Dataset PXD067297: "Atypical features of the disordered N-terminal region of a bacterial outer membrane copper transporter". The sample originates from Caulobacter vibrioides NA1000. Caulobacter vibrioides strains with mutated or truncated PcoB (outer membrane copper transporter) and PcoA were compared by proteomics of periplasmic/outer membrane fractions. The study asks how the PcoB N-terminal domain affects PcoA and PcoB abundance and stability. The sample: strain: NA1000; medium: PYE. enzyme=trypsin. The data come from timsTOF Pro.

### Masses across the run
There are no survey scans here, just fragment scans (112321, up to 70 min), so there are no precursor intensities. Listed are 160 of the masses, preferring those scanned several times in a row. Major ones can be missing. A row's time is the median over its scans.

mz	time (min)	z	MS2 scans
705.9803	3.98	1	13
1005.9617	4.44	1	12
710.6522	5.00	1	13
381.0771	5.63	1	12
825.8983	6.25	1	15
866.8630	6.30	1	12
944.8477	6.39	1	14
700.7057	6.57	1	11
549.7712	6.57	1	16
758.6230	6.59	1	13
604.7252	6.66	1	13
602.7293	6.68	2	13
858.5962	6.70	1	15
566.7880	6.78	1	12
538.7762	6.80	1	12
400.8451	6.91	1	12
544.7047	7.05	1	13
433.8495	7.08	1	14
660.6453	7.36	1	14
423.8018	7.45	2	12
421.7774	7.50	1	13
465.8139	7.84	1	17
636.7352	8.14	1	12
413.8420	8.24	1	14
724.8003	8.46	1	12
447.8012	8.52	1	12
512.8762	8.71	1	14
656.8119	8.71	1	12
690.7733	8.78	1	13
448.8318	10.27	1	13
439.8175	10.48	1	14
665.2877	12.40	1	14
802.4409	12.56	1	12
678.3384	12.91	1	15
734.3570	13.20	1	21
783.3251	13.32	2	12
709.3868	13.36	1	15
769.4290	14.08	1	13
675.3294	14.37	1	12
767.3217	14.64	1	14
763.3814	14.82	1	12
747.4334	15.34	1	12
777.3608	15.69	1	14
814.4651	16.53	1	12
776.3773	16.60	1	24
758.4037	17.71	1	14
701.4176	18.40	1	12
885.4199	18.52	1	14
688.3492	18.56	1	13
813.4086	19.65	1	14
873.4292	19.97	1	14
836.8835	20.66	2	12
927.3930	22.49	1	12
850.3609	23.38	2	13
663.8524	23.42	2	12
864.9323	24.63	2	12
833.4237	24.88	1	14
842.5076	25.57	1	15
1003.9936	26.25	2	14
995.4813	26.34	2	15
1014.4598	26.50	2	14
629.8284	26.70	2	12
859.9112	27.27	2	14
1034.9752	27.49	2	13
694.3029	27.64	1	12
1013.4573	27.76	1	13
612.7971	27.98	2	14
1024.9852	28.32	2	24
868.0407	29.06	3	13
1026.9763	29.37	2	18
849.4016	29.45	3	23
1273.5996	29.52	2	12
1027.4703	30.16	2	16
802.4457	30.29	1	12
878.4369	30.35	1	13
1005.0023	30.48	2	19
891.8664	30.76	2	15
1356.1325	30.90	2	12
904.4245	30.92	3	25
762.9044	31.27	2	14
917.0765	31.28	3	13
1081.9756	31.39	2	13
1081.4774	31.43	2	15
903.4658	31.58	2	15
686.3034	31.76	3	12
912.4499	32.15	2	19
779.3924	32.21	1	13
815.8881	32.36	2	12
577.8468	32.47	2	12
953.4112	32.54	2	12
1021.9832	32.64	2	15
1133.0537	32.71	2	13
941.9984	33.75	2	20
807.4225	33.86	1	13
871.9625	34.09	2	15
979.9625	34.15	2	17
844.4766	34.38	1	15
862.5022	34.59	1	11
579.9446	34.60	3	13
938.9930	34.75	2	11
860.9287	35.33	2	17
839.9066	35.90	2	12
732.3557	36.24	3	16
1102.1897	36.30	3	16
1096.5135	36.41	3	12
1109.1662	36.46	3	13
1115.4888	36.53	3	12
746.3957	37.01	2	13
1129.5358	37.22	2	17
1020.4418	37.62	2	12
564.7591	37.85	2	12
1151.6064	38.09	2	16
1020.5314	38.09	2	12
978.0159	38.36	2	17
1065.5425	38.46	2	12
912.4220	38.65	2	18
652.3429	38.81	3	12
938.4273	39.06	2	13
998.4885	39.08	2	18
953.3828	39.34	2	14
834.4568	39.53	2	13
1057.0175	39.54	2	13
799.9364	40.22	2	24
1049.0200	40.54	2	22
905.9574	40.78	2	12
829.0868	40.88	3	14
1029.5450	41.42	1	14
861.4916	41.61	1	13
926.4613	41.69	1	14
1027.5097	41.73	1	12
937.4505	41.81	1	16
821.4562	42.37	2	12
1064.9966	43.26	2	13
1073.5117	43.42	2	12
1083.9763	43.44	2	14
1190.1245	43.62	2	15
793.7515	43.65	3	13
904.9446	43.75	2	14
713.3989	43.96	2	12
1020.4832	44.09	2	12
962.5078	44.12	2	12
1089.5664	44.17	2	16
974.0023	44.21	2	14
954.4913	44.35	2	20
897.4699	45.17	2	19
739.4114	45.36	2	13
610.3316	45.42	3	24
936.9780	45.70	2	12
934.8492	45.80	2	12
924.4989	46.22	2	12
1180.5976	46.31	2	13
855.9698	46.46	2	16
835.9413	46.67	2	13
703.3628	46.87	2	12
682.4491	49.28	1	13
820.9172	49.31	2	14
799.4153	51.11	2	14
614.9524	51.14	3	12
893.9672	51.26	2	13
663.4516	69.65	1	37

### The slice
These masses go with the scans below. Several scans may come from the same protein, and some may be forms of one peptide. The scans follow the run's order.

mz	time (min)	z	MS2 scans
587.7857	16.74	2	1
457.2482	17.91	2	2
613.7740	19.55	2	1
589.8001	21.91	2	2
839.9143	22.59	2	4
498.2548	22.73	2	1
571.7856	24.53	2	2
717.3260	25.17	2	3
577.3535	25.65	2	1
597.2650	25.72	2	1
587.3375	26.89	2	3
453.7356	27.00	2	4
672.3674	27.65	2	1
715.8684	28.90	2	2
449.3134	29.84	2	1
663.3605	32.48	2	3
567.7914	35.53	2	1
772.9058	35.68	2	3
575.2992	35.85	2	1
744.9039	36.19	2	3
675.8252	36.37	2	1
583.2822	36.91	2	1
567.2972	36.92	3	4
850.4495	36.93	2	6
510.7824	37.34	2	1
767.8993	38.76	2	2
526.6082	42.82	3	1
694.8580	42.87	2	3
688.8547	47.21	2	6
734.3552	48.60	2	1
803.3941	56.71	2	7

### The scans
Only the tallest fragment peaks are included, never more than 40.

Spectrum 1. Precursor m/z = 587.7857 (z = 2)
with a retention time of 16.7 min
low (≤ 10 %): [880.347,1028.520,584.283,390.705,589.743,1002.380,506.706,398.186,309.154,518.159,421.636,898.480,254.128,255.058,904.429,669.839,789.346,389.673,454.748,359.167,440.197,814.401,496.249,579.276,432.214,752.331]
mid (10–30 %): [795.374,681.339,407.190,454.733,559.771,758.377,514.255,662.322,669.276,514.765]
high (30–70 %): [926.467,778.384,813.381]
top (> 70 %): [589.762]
Candidate: NRPTDQTITE, 0.99
Ions assigned: b2-NH3 = 254.128, b7-H2O^2 = 398.186, b7^2 = 407.190, b8-H2O^2 = 454.733, b9^2 = 514.255, precursor-NH3^2 = 579.276, b5 = 584.283, b7-H2O = 795.374, b7 = 813.381, y8 = 904.429, b8 = 926.467

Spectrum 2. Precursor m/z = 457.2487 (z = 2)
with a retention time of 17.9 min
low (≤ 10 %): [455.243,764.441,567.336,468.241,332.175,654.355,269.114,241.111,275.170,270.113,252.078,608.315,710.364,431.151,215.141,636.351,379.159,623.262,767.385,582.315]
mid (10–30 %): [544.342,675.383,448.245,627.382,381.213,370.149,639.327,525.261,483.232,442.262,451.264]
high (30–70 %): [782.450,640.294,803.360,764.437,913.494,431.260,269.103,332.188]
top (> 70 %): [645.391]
Candidate: MHTLVGAGK, 0.99
Ions assigned: a2 = 241.111, b2 = 269.103, y3 = 275.170, y4 = 332.188, b3 = 370.149, y5 = 431.260, precursor-H2O^2 = 448.245, internal HTLV = 451.264, a4 = 455.243, b4 = 483.232, y6 = 544.342, y7-H2O = 627.382, b6 = 639.327, y7 = 645.391, b7 = 710.364, y8-H2O = 764.441, b8 = 767.385, y8 = 782.450, precursor = 913.494

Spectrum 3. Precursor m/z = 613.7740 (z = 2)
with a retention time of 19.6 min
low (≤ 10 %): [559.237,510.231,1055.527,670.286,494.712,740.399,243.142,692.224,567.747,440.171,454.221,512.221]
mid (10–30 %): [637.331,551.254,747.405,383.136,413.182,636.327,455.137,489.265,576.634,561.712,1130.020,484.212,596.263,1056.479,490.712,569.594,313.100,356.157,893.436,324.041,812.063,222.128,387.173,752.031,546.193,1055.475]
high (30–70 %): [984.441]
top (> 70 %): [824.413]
Candidate: GNAC[Carbamidomethyl]STFVNEK, 0.99
Ions assigned: y8-NH3^2 = 484.212, y4 = 489.265, y5 = 636.327, y7 = 824.413, y8 = 984.441, y9 = 1055.475, y9 M+1 = 1056.479

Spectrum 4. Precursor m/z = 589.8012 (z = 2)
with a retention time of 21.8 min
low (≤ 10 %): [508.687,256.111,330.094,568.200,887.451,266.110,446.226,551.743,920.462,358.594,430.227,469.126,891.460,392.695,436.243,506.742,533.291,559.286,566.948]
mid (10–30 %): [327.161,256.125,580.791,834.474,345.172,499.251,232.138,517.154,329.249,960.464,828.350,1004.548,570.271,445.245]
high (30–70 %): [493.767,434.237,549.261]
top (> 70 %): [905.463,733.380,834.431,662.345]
Candidate: SSVATAIDTGTR, 0.99
Ions assigned: b3-H2O = 256.125, b4-H2O = 327.161, b4 = 345.172, y4 = 434.237, b5 = 446.226, y10-H2O^2 = 493.767, b6-H2O = 499.251, y5 = 549.261, precursor-H2O^2 = 580.791, y6 = 662.345, y7 = 733.380, y8 = 834.431, y9-H2O = 887.451, y9 = 905.463, y10 = 1004.548

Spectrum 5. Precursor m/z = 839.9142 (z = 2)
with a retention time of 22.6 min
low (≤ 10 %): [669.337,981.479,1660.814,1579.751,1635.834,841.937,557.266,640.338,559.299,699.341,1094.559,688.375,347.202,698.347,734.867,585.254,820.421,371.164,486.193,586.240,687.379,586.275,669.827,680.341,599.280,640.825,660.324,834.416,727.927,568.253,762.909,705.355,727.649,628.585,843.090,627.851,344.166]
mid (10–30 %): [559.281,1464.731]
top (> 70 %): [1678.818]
Candidate: VDGAGGQLYMKPDTAR, 0.99
Ions assigned: y3 = 347.202, a7 = 557.266, y5 = 559.281, b7 = 585.254, y11^2 = 640.338, y12-NH3^2 = 660.324, b8-H2O = 680.341, y6 = 687.379, b8 = 698.347, y8 = 981.479, y9 = 1094.559, y14 = 1464.731, y15 = 1579.751, precursor = 1678.818

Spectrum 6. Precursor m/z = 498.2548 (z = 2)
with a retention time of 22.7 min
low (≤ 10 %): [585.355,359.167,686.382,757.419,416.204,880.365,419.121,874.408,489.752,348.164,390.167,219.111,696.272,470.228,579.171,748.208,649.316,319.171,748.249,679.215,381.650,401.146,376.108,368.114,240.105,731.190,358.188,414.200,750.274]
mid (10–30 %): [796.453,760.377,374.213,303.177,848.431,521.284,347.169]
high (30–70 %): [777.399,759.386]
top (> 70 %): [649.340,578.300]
Candidate: FAGAARQM[Oxidation]K, 0.90
Ions assigned: b2 = 219.111, b4 = 347.169, y4 = 578.300, y5 = 649.340, y7-NH3 = 760.377, y7 = 777.399, y8 = 848.431

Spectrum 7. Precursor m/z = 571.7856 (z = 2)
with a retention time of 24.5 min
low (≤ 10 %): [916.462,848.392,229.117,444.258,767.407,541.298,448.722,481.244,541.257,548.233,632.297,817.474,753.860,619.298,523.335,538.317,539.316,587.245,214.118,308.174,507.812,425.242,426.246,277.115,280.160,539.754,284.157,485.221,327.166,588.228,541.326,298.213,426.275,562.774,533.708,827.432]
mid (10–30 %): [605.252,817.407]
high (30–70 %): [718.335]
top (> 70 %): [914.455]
Candidate: LDPVIGRDEE, 0.99
Ions assigned: b2 = 229.117, b4 = 425.242, y8-H2O^2 = 448.722, internal PVIGR = 523.335, b5 = 538.317, y4 = 548.233, precursor-H2O^2 = 562.774, y5-H2O = 587.245, y5-NH3 = 588.228, y5 = 605.252, y6 = 718.335, y7 = 817.407, y8 = 914.455

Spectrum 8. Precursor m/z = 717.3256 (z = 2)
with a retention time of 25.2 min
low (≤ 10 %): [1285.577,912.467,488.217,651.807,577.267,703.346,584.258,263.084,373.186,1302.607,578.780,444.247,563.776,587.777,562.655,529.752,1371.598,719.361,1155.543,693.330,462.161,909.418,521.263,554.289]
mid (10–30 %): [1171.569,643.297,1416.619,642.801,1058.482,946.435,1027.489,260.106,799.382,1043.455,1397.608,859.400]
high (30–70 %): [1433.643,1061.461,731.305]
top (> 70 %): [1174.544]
Candidate: MQIDSKPEELDE, 0.99
Ions assigned: b2 = 260.106, y2 = 263.084, b3 = 373.186, internal IDSK = 444.247, b4 = 488.217, internal PEELD = 584.258, y10^2 = 587.777, y11-H2O^2 = 642.801, y11-NH3^2 = 643.297, y11^2 = 651.807, b6 = 703.346, y6 = 731.305, y7 = 859.400, y8 = 946.435, y9-H2O = 1043.455, b9 = 1058.482, y9 = 1061.461, b10 = 1171.569, y10 = 1174.544, y11-NH3 = 1285.577, y11 = 1302.607, precursor = 1433.643

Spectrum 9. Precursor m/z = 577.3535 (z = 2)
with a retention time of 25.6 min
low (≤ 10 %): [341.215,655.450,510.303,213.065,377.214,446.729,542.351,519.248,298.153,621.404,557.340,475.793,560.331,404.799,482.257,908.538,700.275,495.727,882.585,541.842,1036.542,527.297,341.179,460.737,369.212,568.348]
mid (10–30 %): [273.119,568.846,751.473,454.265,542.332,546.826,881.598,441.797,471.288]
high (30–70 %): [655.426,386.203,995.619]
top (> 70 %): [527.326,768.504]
Candidate: ASNLLKPALAR, 0.99
Ions assigned: b3 = 273.119, internal NLL = 341.215, b4 = 386.203, b5-NH3 = 482.257, y5-NH3 = 510.303, y5 = 527.326, y10^2 = 541.842, precursor-H2O^2 = 568.348, precursor-NH3^2 = 568.846, y6 = 655.426, y7-NH3 = 751.473, y7 = 768.504, y8 = 881.598, b9 = 908.538, y9 = 995.619

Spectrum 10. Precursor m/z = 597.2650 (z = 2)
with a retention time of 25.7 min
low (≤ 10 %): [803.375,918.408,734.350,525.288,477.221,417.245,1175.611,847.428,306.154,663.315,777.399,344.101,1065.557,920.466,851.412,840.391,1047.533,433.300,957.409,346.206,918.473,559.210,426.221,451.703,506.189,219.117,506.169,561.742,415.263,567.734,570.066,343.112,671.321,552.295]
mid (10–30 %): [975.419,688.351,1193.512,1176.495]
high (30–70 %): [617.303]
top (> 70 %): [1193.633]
Candidate: AFGDGEPVDMR, 0.99
Ions assigned: y2 = 306.154, b6-H2O = 559.210, y10^2 = 561.742, y5 = 617.303, y7 = 803.375, y8 = 918.408, y9-H2O = 957.409, y9 = 975.419

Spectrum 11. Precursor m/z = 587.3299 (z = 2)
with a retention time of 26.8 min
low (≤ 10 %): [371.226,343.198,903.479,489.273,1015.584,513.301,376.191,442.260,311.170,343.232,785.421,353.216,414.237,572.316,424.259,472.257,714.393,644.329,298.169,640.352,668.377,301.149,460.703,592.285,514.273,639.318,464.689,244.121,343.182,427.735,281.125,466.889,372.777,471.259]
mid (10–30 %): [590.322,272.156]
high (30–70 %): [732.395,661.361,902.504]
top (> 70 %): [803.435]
Candidate: SAIVAAATLSNR, 0.99
Ions assigned: b3 = 272.156, a4 = 343.232, b4-H2O = 353.216, b4 = 371.226, y3 = 376.191, b5-H2O = 424.259, b5 = 442.260, y4-H2O = 471.259, y4-NH3 = 472.257, y4 = 489.273, b6 = 513.301, y5-H2O = 572.316, y5 = 590.322, y6-NH3 = 644.329, y6 = 661.361, y7-H2O = 714.393, y7 = 732.395, y8-H2O = 785.421, y8 = 803.435, y9 = 902.504, y10 = 1015.584

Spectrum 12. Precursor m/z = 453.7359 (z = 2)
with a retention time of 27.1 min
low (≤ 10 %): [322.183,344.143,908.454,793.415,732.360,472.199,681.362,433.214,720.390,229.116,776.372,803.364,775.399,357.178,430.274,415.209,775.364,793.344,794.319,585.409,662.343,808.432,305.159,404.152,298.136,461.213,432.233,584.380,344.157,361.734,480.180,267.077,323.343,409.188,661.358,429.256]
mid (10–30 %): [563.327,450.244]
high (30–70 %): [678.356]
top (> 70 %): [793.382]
Candidate: IDDLQFR, 0.99
Ions assigned: b2 = 229.116, y2-NH3 = 305.159, y2 = 322.183, b3 = 344.143, internal DLQ = 357.178, y3-H2O = 432.233, y3-NH3 = 433.214, y3 = 450.244, internal DDLQ = 472.199, y4 = 563.327, y5 = 678.356, b6 = 732.360, y6-H2O = 775.364, y6 = 793.382

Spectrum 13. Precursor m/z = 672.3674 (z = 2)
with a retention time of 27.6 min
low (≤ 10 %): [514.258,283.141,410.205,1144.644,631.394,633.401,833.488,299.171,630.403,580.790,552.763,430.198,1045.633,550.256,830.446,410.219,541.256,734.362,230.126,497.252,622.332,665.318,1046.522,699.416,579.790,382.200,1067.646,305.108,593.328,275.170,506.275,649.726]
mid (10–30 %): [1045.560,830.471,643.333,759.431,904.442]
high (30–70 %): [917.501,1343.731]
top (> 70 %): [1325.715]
Candidate: QAVQSAQ[Deamidated]SLALAR, 0.98
Ions assigned: b3 = 299.171, b4-NH3 = 410.205, b5 = 514.258, y7 = 759.431, y8 = 830.471, y9 = 917.501, y10 = 1045.560, y11 = 1144.644, precursor = 1343.731

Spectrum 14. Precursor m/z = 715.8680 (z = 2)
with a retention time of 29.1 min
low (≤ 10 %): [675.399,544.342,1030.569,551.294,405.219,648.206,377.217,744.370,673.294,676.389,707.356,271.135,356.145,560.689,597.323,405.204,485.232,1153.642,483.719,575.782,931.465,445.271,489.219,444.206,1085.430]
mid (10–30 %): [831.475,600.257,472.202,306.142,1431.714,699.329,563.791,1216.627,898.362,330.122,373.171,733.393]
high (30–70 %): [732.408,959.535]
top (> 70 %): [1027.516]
Candidate: DVDAAQVGMVQVAK, 0.99
Ions assigned: a5 = 444.206, y4 = 445.271, b5 = 472.202, y5 = 544.342, b6 = 600.257, b7 = 699.329, precursor-NH3^2 = 707.356, y7 = 732.408, y8 = 831.475, y9 = 959.535, y10 = 1030.569, y12 = 1216.627

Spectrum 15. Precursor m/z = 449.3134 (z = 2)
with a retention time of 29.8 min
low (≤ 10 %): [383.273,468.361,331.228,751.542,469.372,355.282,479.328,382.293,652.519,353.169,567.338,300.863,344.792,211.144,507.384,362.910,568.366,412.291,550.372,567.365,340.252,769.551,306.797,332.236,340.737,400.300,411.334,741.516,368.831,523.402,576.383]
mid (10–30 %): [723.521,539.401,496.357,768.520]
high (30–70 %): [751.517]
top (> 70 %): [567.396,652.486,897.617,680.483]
Candidate: RLLIAIAK, 0.99
Ions assigned: y3 = 331.228, b6-NH3^2 = 332.236, b6^2 = 340.737, a3 = 355.282, b3 = 383.273, a4 = 468.361, b4-NH3 = 479.328, b4 = 496.357, a5 = 539.401, b5-NH3 = 550.372, b5 = 567.396, a6 = 652.486, b6 = 680.483, a7 = 723.521, y7 = 741.516, b7 = 751.517, precursor = 897.617

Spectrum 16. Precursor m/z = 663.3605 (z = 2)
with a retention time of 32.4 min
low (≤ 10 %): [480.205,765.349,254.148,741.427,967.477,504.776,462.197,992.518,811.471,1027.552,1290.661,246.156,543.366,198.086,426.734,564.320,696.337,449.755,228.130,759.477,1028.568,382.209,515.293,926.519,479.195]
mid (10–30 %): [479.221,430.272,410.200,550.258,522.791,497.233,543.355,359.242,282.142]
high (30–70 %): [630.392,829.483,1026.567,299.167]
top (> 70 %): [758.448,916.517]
Candidate: [Gln->pyro-Glu]-QAVQSAQSLALAR, 0.99
Ions assigned: y2 = 246.156, a3 = 254.148, b3 = 282.142, y3 = 359.242, a4 = 382.209, b4 = 410.200, y4 = 430.272, y9-H2O^2 = 449.755, b5-H2O = 479.221, b5-NH3 = 480.205, b5 = 497.233, y10^2 = 522.791, y5 = 543.366, b6-H2O = 550.258, y6 = 630.392, b7 = 696.337, y7-NH3 = 741.427, y7 = 758.448, b8-H2O = 765.349, y8-H2O = 811.471, y8 = 829.483, y9 = 916.517, b10 = 967.477, y10-H2O = 1026.567, y10-NH3 = 1027.552

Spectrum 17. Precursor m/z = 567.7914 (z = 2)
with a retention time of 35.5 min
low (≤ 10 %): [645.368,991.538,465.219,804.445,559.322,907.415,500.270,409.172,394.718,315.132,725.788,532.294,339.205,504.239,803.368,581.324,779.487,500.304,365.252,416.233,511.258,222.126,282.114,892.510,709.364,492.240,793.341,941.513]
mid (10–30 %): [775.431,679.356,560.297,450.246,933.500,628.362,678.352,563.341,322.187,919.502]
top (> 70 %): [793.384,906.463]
Relative to scan 12, the neutral mass is about 228.11 Da heavier. Shared peaks include that scan's y2, y3, y5 and y6.
Candidate: VEIDDLQFR, 0.99
Ions assigned: y2 = 322.187, y3 = 450.246, y5 = 678.352, y6 = 793.384, y7 = 906.463

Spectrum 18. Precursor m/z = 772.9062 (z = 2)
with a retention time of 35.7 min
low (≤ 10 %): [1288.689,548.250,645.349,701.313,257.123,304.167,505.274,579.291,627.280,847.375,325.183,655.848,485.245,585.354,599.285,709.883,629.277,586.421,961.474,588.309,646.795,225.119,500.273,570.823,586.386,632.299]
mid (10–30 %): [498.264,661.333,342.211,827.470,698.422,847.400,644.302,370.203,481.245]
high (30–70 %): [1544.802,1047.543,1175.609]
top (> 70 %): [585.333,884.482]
Candidate: AGQIQYGEIPALER, 0.99
Ions assigned: b3 = 257.123, y2 = 304.167, b4 = 370.203, b5-NH3 = 481.245, b5 = 498.264, y10-H2O^2 = 579.291, y5 = 585.333, y10^2 = 588.309, b6-NH3 = 644.302, b6 = 661.333, y6 = 698.422, b7-NH3 = 701.313, y7 = 827.470, b8 = 847.400, y8 = 884.482, y9 = 1047.543, y10 = 1175.609, y11 = 1288.689, precursor = 1544.802

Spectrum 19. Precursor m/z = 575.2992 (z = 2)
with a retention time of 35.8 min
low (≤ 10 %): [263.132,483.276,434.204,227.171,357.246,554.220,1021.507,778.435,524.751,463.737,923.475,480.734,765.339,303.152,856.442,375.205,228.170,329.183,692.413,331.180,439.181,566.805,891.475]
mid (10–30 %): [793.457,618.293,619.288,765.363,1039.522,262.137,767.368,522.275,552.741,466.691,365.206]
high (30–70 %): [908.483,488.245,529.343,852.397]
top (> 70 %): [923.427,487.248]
Candidate: LLASFMPQDK, 0.99
Ions assigned: b2 = 227.171, y2 = 262.137, y4 = 487.248, y5 = 618.293, y6 = 765.363, y7 = 852.397, y8 = 923.427

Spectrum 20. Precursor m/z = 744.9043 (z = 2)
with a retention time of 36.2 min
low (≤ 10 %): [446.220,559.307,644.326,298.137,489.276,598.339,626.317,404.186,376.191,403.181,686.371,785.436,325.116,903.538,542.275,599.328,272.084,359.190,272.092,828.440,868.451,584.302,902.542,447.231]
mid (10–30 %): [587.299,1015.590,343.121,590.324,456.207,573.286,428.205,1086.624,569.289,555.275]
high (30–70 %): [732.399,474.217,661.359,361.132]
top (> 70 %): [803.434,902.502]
Against scan 11, this peptide measures about 315.15 Da heavier. The peaks in common include scan 11's y3, y4, y5, y6, y7, y8, y9 and y10. Shifted by that mass: scan 11's b3 to 587.299 (b6 here), b4 to 686.371 (b7 here), b6 to 828.440 (b9 here).
Candidate: ISDSAIVAAATLSNR, 0.99
Ions assigned: b3-H2O = 298.137, internal SDSA = 361.132, y3 = 376.191, b4 = 403.181, a5 = 446.220, b5-H2O = 456.207, b5 = 474.217, y4 = 489.276, a6 = 559.307, b6-H2O = 569.289, b6 = 587.299, y5 = 590.324, y6-NH3 = 644.326, y6 = 661.359, b7 = 686.371, y7 = 732.399, y8 = 803.434, b9 = 828.440, y9 = 902.502, y10 = 1015.590, y11 = 1086.624

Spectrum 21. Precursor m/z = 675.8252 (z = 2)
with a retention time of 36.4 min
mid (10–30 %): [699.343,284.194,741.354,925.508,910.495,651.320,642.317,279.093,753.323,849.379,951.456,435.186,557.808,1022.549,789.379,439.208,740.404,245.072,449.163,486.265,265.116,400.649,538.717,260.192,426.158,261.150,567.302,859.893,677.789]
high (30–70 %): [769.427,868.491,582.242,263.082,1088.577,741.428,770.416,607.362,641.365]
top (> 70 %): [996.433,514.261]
Candidate: LIGAPPGYVGYDE, 0.90
Ions assigned: y2-H2O = 245.072, y2 = 263.082, b3 = 284.194, y3 = 426.158, internal VGYD = 435.186, y5 = 582.242, a8 = 741.428, b8 = 769.427, b9 = 868.491, b10 = 925.508, y9 = 996.433, b11 = 1088.577

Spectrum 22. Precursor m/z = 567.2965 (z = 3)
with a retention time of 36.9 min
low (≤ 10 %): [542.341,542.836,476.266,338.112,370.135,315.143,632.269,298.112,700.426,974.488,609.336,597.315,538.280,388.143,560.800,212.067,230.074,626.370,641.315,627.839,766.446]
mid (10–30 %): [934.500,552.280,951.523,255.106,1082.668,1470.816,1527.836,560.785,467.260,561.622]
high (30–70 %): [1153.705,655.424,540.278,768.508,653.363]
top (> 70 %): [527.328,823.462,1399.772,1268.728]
Compared with scan 9, the neutral mass is about 546.18 Da heavier. Recurring here: that scan's y5, y6 and y7.
Candidate: GDGAMDASNLLKPALAR, 0.99
Ions assigned: b3-H2O = 212.067, b3 = 230.074, internal DASN = 388.143, y5 = 527.328, precursor-NH3^3 = 561.622, y6 = 655.424, y7 = 768.508, y10 = 1082.668, y11 = 1153.705, y12 = 1268.728, y13 = 1399.772, y14 = 1470.816, y15 = 1527.836

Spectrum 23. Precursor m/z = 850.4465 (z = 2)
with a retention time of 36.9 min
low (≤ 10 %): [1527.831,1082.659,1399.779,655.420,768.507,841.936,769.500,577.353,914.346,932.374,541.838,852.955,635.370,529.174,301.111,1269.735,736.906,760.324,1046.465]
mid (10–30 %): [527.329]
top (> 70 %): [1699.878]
Same neutral mass as scan 22, in a different charge state and at about the same time. Shared peaks include that scan's y5, y6, y7, y10, y13 and y15.
Candidate: GDGAMDASNLLKPALAR, 0.90
Ions assigned: b4 = 301.111, y5 = 527.329, b6-H2O = 529.174, y10^2 = 541.838, y11^2 = 577.353, y6 = 655.420, y7 = 768.507, precursor-NH3^2 = 841.936, b10 = 932.374, y10 = 1082.659, y13 = 1399.779, y15 = 1527.831, precursor = 1699.878

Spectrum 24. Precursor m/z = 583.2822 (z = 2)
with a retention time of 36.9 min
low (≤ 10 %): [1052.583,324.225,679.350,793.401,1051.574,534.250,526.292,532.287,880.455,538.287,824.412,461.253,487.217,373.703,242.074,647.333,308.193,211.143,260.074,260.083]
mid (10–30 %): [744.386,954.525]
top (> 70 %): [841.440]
Candidate: GSDLNFAGWAK, 0.90
Ions assigned: b3-H2O = 242.074, b3 = 260.083, y4 = 461.253, b5 = 487.217, y5 = 532.287, y6 = 679.350, y7 = 793.401

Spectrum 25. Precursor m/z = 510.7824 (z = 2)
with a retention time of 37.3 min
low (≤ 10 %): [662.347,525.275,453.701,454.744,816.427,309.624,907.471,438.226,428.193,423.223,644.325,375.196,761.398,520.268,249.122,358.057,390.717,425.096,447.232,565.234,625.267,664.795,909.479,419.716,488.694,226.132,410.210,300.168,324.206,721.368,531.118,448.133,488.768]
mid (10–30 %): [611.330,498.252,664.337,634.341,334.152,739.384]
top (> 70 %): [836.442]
Candidate: IAPQLWHVG, 0.99
Ions assigned: internal LW = 300.168, y7-NH3^2 = 410.210, y4 = 498.252, y5 = 611.330, y6 = 739.384, y7 = 836.442, y8 = 907.471

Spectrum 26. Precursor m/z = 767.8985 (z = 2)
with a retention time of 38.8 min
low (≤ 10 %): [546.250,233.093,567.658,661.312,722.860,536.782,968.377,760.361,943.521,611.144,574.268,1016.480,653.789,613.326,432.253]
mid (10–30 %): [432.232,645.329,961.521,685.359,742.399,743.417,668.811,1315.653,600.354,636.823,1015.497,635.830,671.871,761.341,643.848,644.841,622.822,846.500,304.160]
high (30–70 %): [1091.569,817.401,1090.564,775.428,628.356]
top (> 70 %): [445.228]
Candidate: RFQPVFVSEPTVE, 0.99
Ions assigned: b3 = 432.232, y4 = 445.228, b9-H2O^2 = 536.782, y5 = 574.268, b5 = 628.356, b11-H2O^2 = 635.830, b11^2 = 644.841, y6 = 661.312, b12-H2O^2 = 685.359, y7 = 760.361, b6 = 775.428, b8-H2O = 943.521, b8 = 961.521, b9 = 1090.564, b9 M+1 = 1091.569

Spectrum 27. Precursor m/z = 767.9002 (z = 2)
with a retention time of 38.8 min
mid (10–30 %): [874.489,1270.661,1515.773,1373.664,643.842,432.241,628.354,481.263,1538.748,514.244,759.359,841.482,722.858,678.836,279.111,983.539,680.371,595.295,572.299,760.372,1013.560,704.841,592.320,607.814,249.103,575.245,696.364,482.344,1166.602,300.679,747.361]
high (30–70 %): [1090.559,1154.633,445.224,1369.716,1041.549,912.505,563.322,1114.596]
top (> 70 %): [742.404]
The same precursor as scan 26 and at about the same time. Recurring here: that scan's b5, b9, y4 and y7.
Candidate: RFQPVFVSEPTVE, 0.99
Ions assigned: y4 = 445.224, b8^2 = 481.263, b5 = 628.354, y7 = 760.372, b7 = 874.489, b9 = 1090.559, b11-H2O = 1270.661, b12-H2O = 1369.716

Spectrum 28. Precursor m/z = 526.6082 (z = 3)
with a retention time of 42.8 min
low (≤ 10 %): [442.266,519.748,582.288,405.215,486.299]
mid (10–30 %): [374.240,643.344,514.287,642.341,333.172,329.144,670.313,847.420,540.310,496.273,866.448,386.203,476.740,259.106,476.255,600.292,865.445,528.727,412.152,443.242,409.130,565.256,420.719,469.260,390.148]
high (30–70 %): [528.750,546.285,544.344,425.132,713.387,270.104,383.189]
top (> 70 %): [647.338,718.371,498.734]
Candidate: IADTIQAFATAAADAK, 0.90
Ions assigned: internal AAAD = 329.144, y3 = 333.172, b4-H2O = 383.189, y4-H2O = 386.203, b5-H2O = 496.273, b5 = 514.287, y6 = 546.285, b6 = 642.341, y7 = 647.338, b7 = 713.387, y8 = 718.371, y9-H2O = 847.420, y9 = 865.445

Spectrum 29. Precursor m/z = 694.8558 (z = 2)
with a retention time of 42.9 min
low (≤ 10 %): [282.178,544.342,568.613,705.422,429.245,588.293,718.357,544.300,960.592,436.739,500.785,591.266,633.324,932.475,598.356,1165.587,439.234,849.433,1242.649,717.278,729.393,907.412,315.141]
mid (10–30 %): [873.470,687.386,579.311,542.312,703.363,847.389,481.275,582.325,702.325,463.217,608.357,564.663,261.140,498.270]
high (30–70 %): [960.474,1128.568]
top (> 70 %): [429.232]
Compared with scan 18, this peptide measures about 156.10 Da lighter. Recurring here: that scan's b5 and b8. Moved by the same mass: that scan's y5 to 429.232 (y4 here), y6 to 542.312 (y5 here).
Candidate: AGQIQYGEIPALE, 0.80
Ions assigned: y2 = 261.140, internal IPA = 282.178, y4 = 429.232, internal YGEI = 463.217, b5 = 498.270, y5 = 542.312, b7 = 718.357, b8 = 847.389, a9 = 932.475, b9 = 960.474, b11 = 1128.568, y11-H2O = 1242.649

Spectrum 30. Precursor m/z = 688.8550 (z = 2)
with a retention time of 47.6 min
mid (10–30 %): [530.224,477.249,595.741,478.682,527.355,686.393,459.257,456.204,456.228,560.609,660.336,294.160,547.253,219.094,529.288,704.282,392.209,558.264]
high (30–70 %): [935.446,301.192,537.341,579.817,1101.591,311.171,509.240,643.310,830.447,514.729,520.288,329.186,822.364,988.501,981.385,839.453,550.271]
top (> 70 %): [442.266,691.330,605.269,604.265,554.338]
Candidate: NTLIIMTSNLGAE, 0.99
Ions assigned: y2 = 219.094, a3 = 301.192, b3-H2O = 311.171, b3 = 329.186, b4 = 442.266, b5-H2O = 537.341, b6 = 686.393, y7 = 691.330, y8 = 822.364, y9 = 935.446, b9 = 988.501, b10 = 1101.591

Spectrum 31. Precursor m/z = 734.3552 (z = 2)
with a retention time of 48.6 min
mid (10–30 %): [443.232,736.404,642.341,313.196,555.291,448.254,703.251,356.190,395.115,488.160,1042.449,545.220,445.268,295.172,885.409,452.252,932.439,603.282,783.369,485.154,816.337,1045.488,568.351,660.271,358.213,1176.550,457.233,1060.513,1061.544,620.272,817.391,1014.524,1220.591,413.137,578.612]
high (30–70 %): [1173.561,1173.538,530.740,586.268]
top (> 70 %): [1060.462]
Candidate: IMLAGSGADDELIY, 0.60
Ions assigned: b3 = 358.213, b6-H2O = 555.291, b11-H2O = 1042.449, b11 = 1060.462, b12 = 1173.538

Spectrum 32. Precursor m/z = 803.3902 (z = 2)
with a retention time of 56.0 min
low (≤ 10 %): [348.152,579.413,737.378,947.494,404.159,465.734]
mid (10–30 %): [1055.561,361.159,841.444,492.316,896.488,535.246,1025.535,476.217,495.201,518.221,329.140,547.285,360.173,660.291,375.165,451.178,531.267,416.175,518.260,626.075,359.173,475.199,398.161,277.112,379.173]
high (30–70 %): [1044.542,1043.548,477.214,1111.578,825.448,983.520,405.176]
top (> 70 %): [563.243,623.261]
Candidate: AAFDASPPLLAGFEAE, 0.85
Ions assigned: internal FEA = 348.152, b4 = 405.176, b5 = 476.217, internal PPLLA = 492.316, y4 = 495.201, a6 = 535.246, b6 = 563.243, y6 = 623.261, b7 = 660.291, b10 = 983.520, y10-H2O = 1025.535, y10 = 1043.548, b12 = 1111.578

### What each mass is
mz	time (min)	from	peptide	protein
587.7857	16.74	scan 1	NRPTDQTITE	Uncharacterized protein (A0A0H3C9A4)
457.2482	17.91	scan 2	MHTLVGAGK	clpB
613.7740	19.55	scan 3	GNAC[Carbamidomethyl]STFVNEK	Uncharacterized protein (A0A0H3C9A4)
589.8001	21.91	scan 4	SSVATAIDTGTR	Uncharacterized protein (A0A0H3C9A4)
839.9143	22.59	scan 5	VDGAGGQLYMKPDTAR	clpB
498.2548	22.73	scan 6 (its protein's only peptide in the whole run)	FAGAARQM[Oxidation]K	Trehalose-6-phosphate synthase (A0A258D9C8) (rests on one peptide)
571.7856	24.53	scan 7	LDPVIGRDEE	clpB
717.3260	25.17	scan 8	MQIDSKPEELDE	clpB
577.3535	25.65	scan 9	ASNLLKPALAR	clpB
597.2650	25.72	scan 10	AFGDGEPVDMR	Uncharacterized protein (A0A0H3C9A4)
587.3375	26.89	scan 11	SAIVAAATLSNR	clpB
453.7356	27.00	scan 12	IDDLQFR	clpB
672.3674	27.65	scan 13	QAVQSAQ[Deamidated]SLALAR	clpB
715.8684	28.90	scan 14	DVDAAQVGMVQVAK	fliG
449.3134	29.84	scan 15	RLLIAIAK	clpB
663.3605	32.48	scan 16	[Gln->pyro-Glu]-QAVQSAQSLALAR	clpB
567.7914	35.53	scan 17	VEIDDLQFR	clpB
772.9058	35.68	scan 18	AGQIQYGEIPALER	clpB
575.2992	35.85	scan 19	LLASFMPQDK	fliG
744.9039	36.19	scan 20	ISDSAIVAAATLSNR	clpB
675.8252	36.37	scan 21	LIGAPPGYVGYDE	clpB
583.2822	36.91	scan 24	GSDLNFAGWAK	Old yellow enzyme (OYE)-family NADH:flavin oxidoreductase (A0A0H3C8H7)
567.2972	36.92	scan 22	GDGAMDASNLLKPALAR	clpB
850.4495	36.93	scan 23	GDGAMDASNLLKPALAR	clpB
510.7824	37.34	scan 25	IAPQLWHVG	Old yellow enzyme (OYE)-family NADH:flavin oxidoreductase (A0A0H3C8H7)
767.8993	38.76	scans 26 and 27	RFQPVFVSEPTVE	clpB
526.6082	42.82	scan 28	IADTIQAFATAAADAK	Old yellow enzyme (OYE)-family NADH:flavin oxidoreductase (A0A0H3C8H7)
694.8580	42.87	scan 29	AGQIQYGEIPALE (uncertain)	clpB, if the peptide is right
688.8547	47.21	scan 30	NTLIIMTSNLGAE	clpB
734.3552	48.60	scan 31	IMLAGSGADDELIY (uncertain)	fliG, if the peptide is right
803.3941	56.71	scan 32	AAFDASPPLLAGFEAE	Protein-L-isoaspartate O-methyltransferase (A0A0H3C774)

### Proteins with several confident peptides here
- Scans 1, 3, 4 and 10: 4 peptides of Uncharacterized protein (CCNA_01861, A0A0H3C9A4). These scans cover residues 175-185, 276-287, 308-317 and 379-389 of its 397 residues.
- Scans 2, 5, 7, 8, 9, 11, 12, 13, 15, 16, 17, 18, 20, 21, 22, 23, 26, 27 and 30: 16 peptides of Chaperone protein ClpB (clpB, Q9A9T4). These scans cover residues 12-24, 74-89, 110-117, 177-186, 280-305, 332-344, 365-379, 403-414, 446-454, 498-511, 644-656 and 709-721 of its 859 residues. Scan 29 may belong here too.
- Scans 14 and 19: 2 peptides of Flagellar motor switch protein FliG (fliG, Q04955). These scans cover residues 87-96 and 306-319 of its 340 residues. Scan 31 may belong here too.
- Scans 24, 25 and 28: 3 peptides of Old yellow enzyme (OYE)-family NADH:flavin oxidoreductase (CCNA_02213, A0A0H3C8H7). These scans cover residues 99-107, 141-156 and 269-279 of its 363 residues.